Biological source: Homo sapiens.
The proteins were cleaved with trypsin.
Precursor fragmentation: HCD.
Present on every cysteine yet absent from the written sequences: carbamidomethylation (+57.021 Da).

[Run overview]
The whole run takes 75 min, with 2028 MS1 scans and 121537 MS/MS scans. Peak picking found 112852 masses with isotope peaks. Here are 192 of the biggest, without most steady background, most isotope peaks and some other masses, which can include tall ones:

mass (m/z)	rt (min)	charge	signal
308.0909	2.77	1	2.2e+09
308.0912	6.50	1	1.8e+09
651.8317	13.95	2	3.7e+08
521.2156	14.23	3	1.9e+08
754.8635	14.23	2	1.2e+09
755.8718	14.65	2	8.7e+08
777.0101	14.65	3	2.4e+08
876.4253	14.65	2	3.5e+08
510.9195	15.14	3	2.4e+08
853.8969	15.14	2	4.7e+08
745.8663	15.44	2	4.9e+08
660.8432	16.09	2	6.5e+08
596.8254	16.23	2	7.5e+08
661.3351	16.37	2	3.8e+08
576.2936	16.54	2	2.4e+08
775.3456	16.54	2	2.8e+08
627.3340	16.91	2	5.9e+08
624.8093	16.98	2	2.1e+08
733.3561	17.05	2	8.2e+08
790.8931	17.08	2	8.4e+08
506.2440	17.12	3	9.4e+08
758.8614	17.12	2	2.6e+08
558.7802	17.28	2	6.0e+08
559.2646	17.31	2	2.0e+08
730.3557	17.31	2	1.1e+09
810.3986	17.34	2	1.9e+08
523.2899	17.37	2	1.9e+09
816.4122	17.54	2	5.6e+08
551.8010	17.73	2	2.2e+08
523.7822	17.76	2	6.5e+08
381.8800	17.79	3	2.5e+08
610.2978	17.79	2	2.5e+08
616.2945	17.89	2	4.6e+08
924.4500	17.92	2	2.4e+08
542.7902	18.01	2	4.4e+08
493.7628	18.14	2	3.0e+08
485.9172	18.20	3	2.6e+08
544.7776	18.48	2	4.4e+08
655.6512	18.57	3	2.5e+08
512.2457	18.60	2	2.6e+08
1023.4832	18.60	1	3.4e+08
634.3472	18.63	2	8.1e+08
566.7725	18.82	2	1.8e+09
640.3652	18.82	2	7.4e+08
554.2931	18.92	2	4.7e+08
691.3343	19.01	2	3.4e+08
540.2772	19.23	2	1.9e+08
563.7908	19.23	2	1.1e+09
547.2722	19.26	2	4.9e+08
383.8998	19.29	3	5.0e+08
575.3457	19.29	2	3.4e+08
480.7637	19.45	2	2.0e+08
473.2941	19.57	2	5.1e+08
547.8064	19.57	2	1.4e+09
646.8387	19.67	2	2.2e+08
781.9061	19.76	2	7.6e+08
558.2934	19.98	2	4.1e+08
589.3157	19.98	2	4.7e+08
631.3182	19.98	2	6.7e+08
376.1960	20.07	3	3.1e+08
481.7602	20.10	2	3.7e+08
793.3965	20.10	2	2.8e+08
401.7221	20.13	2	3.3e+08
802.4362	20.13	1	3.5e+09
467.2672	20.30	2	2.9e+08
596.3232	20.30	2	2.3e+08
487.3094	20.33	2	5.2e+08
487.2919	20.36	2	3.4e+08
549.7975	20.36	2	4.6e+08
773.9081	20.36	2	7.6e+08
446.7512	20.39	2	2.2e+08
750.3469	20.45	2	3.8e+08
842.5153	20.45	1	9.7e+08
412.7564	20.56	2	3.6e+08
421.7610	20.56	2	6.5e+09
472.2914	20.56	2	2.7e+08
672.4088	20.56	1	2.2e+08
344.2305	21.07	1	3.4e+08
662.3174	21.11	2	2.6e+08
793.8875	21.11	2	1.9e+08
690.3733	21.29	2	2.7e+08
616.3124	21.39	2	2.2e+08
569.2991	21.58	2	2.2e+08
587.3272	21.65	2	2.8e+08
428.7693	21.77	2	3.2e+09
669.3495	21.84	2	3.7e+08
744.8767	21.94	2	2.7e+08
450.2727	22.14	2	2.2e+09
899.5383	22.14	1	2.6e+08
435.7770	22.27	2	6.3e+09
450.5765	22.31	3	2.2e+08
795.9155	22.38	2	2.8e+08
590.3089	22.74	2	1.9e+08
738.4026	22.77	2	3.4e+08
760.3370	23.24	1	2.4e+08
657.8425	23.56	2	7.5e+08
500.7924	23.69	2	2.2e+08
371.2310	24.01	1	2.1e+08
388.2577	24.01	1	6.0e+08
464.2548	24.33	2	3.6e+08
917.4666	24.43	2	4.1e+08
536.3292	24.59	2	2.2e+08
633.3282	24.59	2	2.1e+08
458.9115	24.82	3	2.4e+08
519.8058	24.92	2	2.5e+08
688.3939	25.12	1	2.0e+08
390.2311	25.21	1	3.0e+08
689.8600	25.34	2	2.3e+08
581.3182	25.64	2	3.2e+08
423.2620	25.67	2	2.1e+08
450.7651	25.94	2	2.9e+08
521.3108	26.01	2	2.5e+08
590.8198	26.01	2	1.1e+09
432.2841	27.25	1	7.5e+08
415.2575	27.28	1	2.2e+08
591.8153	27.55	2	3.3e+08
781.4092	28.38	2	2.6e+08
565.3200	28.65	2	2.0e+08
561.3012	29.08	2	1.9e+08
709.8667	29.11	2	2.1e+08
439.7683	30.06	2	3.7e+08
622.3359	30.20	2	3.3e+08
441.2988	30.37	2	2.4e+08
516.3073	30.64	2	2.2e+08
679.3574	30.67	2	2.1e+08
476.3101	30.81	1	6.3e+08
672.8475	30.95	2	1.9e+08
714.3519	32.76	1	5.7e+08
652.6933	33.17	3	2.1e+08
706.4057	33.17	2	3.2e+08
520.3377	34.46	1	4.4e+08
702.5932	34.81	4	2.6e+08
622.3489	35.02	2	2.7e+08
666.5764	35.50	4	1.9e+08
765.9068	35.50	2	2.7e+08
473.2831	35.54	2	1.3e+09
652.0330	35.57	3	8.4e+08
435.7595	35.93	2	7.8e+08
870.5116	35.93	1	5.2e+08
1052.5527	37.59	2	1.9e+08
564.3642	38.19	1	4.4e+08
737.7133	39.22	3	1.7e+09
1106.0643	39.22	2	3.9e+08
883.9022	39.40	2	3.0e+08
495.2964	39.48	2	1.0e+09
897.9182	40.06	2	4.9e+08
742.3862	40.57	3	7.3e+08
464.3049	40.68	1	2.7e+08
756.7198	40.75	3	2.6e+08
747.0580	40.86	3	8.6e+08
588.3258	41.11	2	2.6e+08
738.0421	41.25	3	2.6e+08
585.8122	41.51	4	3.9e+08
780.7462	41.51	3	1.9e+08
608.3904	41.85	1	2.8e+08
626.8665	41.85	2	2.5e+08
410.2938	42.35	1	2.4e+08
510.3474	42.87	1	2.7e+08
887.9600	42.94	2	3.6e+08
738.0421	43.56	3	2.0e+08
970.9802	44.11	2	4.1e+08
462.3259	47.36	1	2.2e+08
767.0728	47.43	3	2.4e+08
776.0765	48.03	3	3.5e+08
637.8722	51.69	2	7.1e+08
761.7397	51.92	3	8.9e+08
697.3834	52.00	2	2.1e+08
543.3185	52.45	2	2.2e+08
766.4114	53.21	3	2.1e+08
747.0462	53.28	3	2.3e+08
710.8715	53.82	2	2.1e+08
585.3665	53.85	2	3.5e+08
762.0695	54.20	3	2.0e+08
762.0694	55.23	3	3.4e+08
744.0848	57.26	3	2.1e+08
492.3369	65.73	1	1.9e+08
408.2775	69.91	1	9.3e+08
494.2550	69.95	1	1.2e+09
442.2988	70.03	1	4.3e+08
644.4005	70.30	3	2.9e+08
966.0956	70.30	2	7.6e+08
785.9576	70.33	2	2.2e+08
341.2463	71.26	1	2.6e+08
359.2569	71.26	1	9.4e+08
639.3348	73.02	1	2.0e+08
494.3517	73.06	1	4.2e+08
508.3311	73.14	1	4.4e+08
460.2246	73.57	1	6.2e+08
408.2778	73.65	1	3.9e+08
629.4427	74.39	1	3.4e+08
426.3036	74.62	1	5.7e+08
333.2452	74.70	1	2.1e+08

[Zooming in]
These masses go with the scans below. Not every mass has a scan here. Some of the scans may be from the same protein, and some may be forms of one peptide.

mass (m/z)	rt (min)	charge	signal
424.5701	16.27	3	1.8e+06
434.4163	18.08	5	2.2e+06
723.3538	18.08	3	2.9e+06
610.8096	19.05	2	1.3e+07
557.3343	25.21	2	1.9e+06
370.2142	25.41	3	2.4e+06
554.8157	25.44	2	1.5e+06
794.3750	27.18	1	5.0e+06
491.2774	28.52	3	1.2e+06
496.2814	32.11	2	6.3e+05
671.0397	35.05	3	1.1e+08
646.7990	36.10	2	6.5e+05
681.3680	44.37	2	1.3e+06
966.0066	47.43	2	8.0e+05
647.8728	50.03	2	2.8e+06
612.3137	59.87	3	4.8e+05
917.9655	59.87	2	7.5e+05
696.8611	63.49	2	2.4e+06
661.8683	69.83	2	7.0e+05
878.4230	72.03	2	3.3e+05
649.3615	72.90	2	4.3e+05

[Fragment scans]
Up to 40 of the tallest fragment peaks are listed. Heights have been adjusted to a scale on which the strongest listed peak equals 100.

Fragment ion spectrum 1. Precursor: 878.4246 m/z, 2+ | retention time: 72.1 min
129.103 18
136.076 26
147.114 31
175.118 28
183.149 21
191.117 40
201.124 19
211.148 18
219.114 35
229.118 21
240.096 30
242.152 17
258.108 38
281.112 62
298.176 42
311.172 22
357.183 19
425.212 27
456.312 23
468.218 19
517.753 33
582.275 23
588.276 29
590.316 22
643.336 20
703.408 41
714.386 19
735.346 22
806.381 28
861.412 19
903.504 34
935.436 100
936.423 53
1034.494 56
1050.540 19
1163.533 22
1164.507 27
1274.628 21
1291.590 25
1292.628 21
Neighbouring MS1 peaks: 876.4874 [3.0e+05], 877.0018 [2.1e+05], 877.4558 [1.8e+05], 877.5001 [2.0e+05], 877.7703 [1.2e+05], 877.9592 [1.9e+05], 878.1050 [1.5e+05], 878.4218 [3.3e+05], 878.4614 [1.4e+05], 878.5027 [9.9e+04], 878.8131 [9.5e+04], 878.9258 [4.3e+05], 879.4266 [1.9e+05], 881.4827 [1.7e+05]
What it could be:
#1 NPVNYFAEVEQIAFD (confidence 70%)
#2 NPVNYFAEVEQLAFD (confidence 25%)
From: Catalase (CAT, P04040)
Fragment ions, taking the likeliest candidate: b8 935.436, y2 281.112, b9 1034.494, b5 588.276, b7 806.381, b4 425.212, Y immonium 136.076, b11 1291.590, b10 1163.533, b6 735.346, b3 311.172

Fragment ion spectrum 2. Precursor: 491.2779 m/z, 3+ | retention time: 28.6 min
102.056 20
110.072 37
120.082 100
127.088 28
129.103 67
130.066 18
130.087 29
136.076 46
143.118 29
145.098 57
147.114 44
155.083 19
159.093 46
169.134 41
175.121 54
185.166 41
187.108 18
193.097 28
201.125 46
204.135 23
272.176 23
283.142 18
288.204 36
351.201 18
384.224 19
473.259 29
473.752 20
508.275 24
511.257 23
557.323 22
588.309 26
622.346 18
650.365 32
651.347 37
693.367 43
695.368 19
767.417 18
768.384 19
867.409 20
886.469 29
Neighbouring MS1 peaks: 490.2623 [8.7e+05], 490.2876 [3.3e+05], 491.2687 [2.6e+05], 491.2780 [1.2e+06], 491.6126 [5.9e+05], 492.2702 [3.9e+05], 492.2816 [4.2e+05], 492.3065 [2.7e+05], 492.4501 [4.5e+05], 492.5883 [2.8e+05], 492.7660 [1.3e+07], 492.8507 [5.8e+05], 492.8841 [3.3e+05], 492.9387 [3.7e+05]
What it could be:
#1 TAWLDGK(me)HVVFGK (confidence 30%)
#2 TAWLD(me)GKHVVFGK (confidence 5%)
From: Peptidyl-prolyl cis-trans isomerase B (PPIB, P23284), if the peptide is right
Fragment ions, taking the likeliest candidate: F immonium 120.082, y1-H2O 129.103, a2 145.098, W immonium 159.093, y1 147.114, H immonium 110.072, y11^2 650.365, y1-NH3 130.087, y2 204.135, y10^2 557.323, b2-H2O 155.083, y3 351.201, y2-NH3 187.108

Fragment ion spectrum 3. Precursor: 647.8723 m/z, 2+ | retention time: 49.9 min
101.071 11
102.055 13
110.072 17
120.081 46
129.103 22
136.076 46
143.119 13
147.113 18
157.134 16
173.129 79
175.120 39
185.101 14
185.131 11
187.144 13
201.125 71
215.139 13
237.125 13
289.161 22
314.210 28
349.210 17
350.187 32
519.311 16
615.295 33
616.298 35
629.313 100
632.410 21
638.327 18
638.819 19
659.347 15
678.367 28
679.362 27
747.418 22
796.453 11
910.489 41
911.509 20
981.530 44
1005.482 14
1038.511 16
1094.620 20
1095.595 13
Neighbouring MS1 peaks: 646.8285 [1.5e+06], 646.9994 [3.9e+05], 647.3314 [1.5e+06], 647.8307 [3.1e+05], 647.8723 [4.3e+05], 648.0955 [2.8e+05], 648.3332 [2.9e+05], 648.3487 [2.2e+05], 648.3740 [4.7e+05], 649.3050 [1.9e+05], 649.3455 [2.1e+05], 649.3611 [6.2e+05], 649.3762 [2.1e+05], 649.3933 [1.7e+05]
What it could be:
#1 SLLAYDLGLTTK (confidence 99%)
From: Myeloid cell nuclear differentiation antigen (MNDA, P41218)
Fragment ions: a2 173.129, b2 201.125, Y immonium 136.076, y9 981.530, y8 910.489, b3 314.210, y1-H2O 129.103, y7 747.418, y6 632.410, y10 1094.620, y1 147.113, y3 349.210, y5 519.311

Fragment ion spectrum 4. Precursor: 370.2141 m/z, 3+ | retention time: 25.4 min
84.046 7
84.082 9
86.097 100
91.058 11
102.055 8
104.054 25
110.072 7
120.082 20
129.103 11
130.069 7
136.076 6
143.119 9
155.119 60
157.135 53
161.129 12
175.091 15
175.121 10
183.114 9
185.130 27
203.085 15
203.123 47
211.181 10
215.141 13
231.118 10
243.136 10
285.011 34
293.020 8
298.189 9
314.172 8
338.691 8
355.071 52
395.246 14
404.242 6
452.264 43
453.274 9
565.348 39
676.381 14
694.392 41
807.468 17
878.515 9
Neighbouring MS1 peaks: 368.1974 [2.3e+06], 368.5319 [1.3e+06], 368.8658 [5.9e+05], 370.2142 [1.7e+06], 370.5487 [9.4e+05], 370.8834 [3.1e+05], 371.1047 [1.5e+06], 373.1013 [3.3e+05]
What it could be:
#1 LMGIEVPPPR (confidence 90%)
From: Highly divergent homeobox (HDX, Q7Z353)
Fragment ions: L/I immonium 86.097, y6 694.392, y5 565.348, M immonium 104.054, y6-H2O 676.381, y1 175.121, y6-H2O^2 338.691, E immonium 102.055, E-H2O immonium 84.046, y7^2 404.242

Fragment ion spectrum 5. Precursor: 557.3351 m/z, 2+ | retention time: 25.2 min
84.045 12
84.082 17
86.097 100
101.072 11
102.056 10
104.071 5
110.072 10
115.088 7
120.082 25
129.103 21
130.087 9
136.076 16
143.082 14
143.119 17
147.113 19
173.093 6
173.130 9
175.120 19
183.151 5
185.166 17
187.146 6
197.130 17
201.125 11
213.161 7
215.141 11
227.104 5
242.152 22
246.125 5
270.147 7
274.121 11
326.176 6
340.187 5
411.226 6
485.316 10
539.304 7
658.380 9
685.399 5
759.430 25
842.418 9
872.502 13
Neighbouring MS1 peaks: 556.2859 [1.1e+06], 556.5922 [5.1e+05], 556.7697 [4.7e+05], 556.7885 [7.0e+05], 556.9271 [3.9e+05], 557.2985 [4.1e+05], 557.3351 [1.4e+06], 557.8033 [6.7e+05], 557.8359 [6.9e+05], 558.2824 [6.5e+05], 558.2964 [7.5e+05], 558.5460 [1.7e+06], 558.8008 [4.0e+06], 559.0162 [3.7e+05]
What it could be:
#1 AAVITTPEIAK (confidence 99%)
From: Alanine--glyoxylate aminotransferase 2, mitochondrial (AGXT2, Q9BYV1)
Fragment ions: L/I immonium 86.097, y7 759.430, b3 242.152, y1-H2O 129.103, y1 147.113, internal-IT-H2O 197.130, internal-VI-CO 185.166, K-NH3 immonium 84.082, b2 143.082, E-H2O immonium 84.045, internal-IT 215.141, y2-NH3 201.125, E immonium 102.056, y1-NH3 130.087, y6 658.380, a2 115.088, internal-VI 213.161, internal-IT-CO 187.146, internal-PEIA 411.226, internal-PE 227.104, internal-PEI 340.187

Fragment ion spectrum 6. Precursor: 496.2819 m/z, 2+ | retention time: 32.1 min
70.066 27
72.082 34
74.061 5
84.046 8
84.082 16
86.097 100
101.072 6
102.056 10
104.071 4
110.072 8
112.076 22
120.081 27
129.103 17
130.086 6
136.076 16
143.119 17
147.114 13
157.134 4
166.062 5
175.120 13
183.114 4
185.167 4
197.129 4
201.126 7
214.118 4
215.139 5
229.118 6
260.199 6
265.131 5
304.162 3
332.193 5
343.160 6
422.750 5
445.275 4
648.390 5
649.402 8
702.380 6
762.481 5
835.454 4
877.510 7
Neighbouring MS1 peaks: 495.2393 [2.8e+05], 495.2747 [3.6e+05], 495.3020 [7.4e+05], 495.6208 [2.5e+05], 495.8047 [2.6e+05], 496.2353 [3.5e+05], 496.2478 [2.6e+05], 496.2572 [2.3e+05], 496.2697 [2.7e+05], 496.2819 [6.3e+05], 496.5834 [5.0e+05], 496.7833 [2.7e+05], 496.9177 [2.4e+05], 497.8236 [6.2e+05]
What it could be:
#1 K(fo)GEIFELK (confidence 60%)
From: AP-2 complex subunit beta (AP2B1, P63010) (or a close relative), if the peptide is right
Fragment ions: L/I immonium 86.097, F immonium 120.081, a1 129.103, K-NH3 immonium 84.082, y1 147.114, E immonium 102.056, y5 649.402, E-H2O immonium 84.046, y2 260.199, b3 343.160, y1-NH3 130.086, b2 214.118, y7 835.454

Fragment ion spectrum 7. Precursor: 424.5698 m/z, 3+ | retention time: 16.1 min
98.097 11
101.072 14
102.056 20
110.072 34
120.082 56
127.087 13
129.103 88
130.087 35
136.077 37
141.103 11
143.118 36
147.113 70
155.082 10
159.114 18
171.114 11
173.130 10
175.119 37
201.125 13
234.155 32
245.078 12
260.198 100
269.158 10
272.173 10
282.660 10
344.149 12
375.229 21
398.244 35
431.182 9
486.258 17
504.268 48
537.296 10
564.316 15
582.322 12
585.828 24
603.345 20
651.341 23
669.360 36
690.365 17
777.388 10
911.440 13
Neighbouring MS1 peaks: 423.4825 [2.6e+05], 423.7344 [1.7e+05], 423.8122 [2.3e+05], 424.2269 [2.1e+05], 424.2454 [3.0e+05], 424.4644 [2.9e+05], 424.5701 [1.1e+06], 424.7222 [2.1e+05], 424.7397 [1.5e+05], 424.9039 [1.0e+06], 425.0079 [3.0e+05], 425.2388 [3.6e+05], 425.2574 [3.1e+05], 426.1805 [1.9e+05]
What it could be:
#1 TPK(me)GPSSVEDIK (confidence 85%)
From: Nucleophosmin (NPM1, P06748)
Fragment ions: y2 260.198, y1-H2O 129.103, y1 147.113, y4 504.268, b7 669.360, y1-NH3 130.087, b4 398.244, y11^2 585.828, b7-H2O 651.341, y3 375.229, E immonium 102.056, y5 603.345, y6 690.365, y4-H2O 486.258, b6-H2O 564.316, internal-GP-CO 127.087, internal-ED 245.078, internal-VED 344.149, b6 582.322, b3^2 171.114, y7 777.388, internal-GP 155.082, b6-H2O^2 282.660, y10^2 537.296, internal-SVED 431.182

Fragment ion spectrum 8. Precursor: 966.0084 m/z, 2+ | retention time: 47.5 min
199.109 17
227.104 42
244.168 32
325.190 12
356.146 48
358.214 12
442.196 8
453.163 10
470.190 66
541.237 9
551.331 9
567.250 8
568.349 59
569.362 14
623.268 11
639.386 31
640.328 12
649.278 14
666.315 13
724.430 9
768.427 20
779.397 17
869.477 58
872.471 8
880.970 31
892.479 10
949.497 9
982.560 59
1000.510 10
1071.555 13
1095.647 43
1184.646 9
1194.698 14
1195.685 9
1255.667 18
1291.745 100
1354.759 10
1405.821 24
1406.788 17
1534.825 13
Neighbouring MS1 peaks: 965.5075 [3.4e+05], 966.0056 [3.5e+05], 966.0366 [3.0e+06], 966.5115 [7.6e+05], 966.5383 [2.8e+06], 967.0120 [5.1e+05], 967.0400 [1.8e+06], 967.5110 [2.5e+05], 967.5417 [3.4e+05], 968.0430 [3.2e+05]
What it could be:
#1 TVDNFVALATGEK(me)GFGYK (confidence 25%)
#2 TVDNFVALATGE(me)KGFGYK (confidence 10%)
From: Peptidyl-prolyl cis-trans isomerase B (PPIB, P23284), if the peptide is right
Fragment ions, taking the likeliest candidate: y12 1255.667, y10 1071.555, y13 1354.759, y9 1000.510, y11 1184.646

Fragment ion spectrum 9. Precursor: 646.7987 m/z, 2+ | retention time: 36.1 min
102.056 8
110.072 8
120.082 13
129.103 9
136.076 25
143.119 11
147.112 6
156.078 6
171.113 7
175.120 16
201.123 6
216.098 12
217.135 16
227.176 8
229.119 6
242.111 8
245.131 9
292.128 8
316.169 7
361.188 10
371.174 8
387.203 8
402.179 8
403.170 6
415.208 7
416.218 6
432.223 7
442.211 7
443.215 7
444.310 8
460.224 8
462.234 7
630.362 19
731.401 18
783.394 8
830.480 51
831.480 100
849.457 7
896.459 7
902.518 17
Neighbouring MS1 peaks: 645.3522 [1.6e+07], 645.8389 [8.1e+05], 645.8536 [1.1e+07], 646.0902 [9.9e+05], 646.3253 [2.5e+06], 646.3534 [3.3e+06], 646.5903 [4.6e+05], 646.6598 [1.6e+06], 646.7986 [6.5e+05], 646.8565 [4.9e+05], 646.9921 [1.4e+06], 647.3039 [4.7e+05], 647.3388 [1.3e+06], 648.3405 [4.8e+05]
What it could be:
#1 YDYLEFTDAR (confidence 90%)
From: Zinc finger ZZ-type and EF-hand domain-containing protein 1 (ZZEF1, O43149)
Fragment ions: Y immonium 136.076, y1 175.120, F immonium 120.082, y3 361.188, E immonium 102.056, y4 462.234

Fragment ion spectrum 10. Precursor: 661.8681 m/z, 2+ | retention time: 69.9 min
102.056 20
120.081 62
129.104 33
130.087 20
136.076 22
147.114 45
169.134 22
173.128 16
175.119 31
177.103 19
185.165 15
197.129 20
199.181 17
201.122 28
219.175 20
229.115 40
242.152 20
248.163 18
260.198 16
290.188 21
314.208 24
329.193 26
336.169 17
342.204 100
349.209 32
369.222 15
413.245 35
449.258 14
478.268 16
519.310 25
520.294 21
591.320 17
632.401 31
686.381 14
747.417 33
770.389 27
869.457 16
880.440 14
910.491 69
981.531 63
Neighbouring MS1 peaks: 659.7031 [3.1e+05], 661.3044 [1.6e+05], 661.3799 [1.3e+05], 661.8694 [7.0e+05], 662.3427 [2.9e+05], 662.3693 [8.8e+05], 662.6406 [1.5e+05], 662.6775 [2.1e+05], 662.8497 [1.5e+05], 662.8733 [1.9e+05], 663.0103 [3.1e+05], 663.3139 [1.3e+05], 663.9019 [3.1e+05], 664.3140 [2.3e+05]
Against scan 3, this peptide measures about 27.99 Da heavier. Shared peaks include scan 3's y1, y3, y5, y6, y7, y8 and y9. Shifted by that mass: that scan's b2 to 229.115, b3 to 342.204.
What it could be:
#1 (fo)-SLLAYDLGLTTK (confidence 85%)
From: Myeloid cell nuclear differentiation antigen (MNDA, P41218)
Fragment ions: b3 342.204, y8 910.491, y9 981.531, y1 147.114, b2 229.115, b4 413.245, y7 747.417, y1-H2O 129.104, y3 349.209, y6 632.401, a2 201.122, y5 519.310, a3 314.208, Y immonium 136.076, y1-NH3 130.087, y2 248.163

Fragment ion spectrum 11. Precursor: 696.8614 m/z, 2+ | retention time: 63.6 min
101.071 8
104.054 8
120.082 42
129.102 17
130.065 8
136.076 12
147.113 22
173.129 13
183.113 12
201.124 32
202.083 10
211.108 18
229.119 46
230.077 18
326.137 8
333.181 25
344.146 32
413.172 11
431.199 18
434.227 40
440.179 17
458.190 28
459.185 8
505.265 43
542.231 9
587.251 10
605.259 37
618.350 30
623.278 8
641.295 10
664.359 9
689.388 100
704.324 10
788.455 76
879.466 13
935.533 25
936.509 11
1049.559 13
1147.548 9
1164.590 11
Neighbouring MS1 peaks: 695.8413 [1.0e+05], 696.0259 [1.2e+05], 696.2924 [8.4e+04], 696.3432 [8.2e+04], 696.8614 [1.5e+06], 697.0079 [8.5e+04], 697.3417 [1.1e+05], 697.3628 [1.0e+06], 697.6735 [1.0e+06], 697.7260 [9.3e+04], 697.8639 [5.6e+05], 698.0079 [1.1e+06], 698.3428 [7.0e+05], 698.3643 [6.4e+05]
What it could be:
#1 (fo)-TVDNFVALATGEK (confidence 80%)
From: Peptidyl-prolyl cis-trans isomerase B (PPIB, P23284), if the peptide is right
Fragment ions: y7 689.388, y8 788.455, b2 229.119, y5 505.265, F immonium 120.082, y4 434.227, b5 605.259, b3 344.146, a2 201.124, y6 618.350, b4 458.190, y3 333.181, y9 935.533, y1 147.113, b2-H2O 211.108, internal-DN 230.077, y1-H2O 129.102, b4-H2O 440.179, y10 1049.559, y11 1164.590, b5-H2O 587.251, b6 704.324, internal-DN-CO 202.083, y11-NH3 1147.548, b3-H2O 326.137

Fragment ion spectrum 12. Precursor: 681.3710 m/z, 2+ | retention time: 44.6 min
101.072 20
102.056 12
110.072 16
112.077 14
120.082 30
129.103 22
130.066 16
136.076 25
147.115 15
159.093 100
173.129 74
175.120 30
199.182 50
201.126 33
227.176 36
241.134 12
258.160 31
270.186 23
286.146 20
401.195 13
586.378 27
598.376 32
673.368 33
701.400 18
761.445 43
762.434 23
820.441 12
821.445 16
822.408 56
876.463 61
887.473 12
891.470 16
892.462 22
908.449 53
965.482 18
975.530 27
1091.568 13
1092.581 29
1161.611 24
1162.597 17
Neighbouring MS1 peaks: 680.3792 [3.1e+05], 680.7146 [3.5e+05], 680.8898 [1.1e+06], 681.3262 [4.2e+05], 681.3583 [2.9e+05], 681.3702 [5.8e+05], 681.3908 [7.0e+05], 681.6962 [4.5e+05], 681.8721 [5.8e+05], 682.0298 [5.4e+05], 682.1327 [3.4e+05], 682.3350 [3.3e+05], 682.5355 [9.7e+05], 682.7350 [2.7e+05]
What it could be:
#1 TVWVDYPNIVR (confidence 99%)
From: Pyruvate kinase PKLR (PKLR, P30613)
Fragment ions: W immonium 159.093, a2 173.129, y7 876.463, y6 761.445, b2 201.126, y5 598.376, y1 175.120, y8 975.530, Y immonium 136.076, y9 1161.611

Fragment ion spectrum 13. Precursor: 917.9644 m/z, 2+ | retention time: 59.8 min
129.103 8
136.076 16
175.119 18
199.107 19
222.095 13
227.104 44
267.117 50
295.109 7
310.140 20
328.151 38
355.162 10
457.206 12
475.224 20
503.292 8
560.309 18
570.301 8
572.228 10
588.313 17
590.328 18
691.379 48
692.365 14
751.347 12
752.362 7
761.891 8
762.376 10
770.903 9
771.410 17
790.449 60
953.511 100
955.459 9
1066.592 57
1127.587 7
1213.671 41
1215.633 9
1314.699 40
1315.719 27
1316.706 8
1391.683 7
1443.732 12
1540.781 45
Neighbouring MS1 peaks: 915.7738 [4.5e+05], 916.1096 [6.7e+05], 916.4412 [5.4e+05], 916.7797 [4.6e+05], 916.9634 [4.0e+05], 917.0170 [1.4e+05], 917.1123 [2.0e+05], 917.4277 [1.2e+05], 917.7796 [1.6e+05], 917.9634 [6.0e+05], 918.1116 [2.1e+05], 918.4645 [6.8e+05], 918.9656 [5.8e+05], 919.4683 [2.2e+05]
What it could be:
#1 MYPETFLYVTSSAGIR (confidence 99%)
From: Dipeptidase 1 (DPEP1, P16444)
Fragment ions: y9 953.511, y8 790.449, y10 1066.592, a2 267.117, y7 691.379, y14 1540.781, internal-PE 227.104, y11 1213.671, y12 1314.699, internal-PET 328.151, internal-PET-H2O 310.140, internal-PE-CO 199.107, y1 175.119, y6 590.328, Y immonium 136.076, y13 1443.732, y14-NH3^2 762.376, y14^2 770.903, y5 503.292, y14-H2O^2 761.891, b2 295.109

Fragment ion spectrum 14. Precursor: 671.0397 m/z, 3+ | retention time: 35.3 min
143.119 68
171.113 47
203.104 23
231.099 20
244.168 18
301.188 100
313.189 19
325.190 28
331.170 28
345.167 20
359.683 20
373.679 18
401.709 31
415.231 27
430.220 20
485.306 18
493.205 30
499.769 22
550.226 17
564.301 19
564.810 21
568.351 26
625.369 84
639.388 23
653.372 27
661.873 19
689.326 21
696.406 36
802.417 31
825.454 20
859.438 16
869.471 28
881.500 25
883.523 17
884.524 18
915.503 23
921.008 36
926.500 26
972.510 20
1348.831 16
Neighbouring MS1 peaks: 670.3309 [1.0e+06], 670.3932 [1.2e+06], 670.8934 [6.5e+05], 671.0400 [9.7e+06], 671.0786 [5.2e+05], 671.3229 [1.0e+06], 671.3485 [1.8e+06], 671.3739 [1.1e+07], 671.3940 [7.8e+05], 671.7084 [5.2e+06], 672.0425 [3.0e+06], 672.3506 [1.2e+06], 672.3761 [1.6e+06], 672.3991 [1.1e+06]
What it could be: no peptide assigned

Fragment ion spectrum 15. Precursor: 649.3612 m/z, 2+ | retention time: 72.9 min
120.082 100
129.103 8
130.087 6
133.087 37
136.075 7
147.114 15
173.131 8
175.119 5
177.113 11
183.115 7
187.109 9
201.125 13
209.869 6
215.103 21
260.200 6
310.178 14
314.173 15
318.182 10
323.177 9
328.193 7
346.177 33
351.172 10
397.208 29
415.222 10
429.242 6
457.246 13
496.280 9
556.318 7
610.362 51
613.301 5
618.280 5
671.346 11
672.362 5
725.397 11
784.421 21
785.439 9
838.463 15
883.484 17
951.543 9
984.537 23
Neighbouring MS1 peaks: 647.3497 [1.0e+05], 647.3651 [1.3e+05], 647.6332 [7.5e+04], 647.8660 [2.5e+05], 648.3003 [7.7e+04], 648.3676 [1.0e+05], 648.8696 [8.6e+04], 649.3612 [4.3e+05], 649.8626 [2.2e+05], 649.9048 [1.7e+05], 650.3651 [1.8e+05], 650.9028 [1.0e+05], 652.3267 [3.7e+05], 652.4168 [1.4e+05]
What it could be:
#1 (fo)-SVVTVIDVFYK (confidence 85%)
From: Filaggrin-2 (FLG2, Q5D862), a common contaminant
Fragment ions: F immonium 120.082, b4-H2O 397.208, y8 984.537, b2 215.103, y6 784.421, y7 883.484, y1 147.114, b3 314.173, y2 310.178, y3 457.246, internal-VT 201.125, y5 671.346, b4 415.222, b5-H2O 496.280, a2 187.109, internal-VT-CO 173.131, y1-H2O 129.103, internal-VT-H2O 183.115, Y immonium 136.075, y4 556.318, y1-NH3 130.087

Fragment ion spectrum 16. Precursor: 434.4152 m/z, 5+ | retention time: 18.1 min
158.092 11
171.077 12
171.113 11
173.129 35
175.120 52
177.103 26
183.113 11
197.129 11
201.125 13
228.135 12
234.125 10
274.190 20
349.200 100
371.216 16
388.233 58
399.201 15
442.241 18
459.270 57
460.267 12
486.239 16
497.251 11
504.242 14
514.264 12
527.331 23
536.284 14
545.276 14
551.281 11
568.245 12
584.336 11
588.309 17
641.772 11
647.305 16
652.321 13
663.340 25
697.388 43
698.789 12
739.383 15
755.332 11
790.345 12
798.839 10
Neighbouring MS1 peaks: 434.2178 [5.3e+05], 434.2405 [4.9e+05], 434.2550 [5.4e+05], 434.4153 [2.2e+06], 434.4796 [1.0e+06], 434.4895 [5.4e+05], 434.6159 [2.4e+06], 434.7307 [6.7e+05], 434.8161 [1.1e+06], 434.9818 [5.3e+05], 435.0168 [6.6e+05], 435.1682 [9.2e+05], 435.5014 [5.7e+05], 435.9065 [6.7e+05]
What it could be:
#1 LNFSHGSHEYHAESIANVR (confidence 90%)
From: Pyruvate kinase PKLR (PKLR, P30613)
Fragment ions: y3 388.233, y4 459.270, y1 175.120, y2 274.190, y4-NH3 442.241, b14-NH3^2 790.345, b2 228.135, b13^2 755.332, y1-NH3 158.092, b14^2 798.839

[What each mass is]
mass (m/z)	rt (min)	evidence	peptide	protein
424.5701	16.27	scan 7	TPK(me)GPSSVEDIK	NPM1
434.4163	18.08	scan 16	LNFSHGSHEYHAESIANVR	PKLR
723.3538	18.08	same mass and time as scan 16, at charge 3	LNFSHGSHEYHAESIANVR	PKLR
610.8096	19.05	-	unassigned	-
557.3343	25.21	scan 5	AAVITTPEIAK	AGXT2
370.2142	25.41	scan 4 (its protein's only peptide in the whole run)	LMGIEVPPPR	HDX (rests on one peptide)
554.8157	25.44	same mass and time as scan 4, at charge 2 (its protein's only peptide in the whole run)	LMGIEVPPPR	HDX (rests on one peptide)
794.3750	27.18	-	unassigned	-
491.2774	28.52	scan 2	TAWLDGK(me)HVVFGK (only a guess)	PPIB, if the peptide is right
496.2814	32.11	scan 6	K(fo)GEIFELK (uncertain)	AP2B1 (or a close relative), if the peptide is right
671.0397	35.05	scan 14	unassigned	-
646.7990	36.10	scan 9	YDYLEFTDAR	ZZEF1
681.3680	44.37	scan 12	TVWVDYPNIVR	PKLR
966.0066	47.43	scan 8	TVDNFVALATGEK(me)GFGYK (only a guess)	PPIB, if the peptide is right
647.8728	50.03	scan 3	SLLAYDLGLTTK	MNDA
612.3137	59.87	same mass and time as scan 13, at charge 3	MYPETFLYVTSSAGIR	DPEP1
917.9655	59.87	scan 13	MYPETFLYVTSSAGIR	DPEP1
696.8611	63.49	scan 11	(fo)-TVDNFVALATGEK (uncertain)	PPIB, if the peptide is right
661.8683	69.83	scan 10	(fo)-SLLAYDLGLTTK	MNDA
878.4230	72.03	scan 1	NPVNYFAEVEQIAFD (I or L uncertain)	CAT
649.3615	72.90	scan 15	(fo)-SVVTVIDVFYK	FLG2, a contaminant

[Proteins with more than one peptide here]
- Scans 12 and 16: 2 peptides of Pyruvate kinase PKLR (PKLR, P30613). These scans cover residues 117-135 and 199-209 of its 574 residues.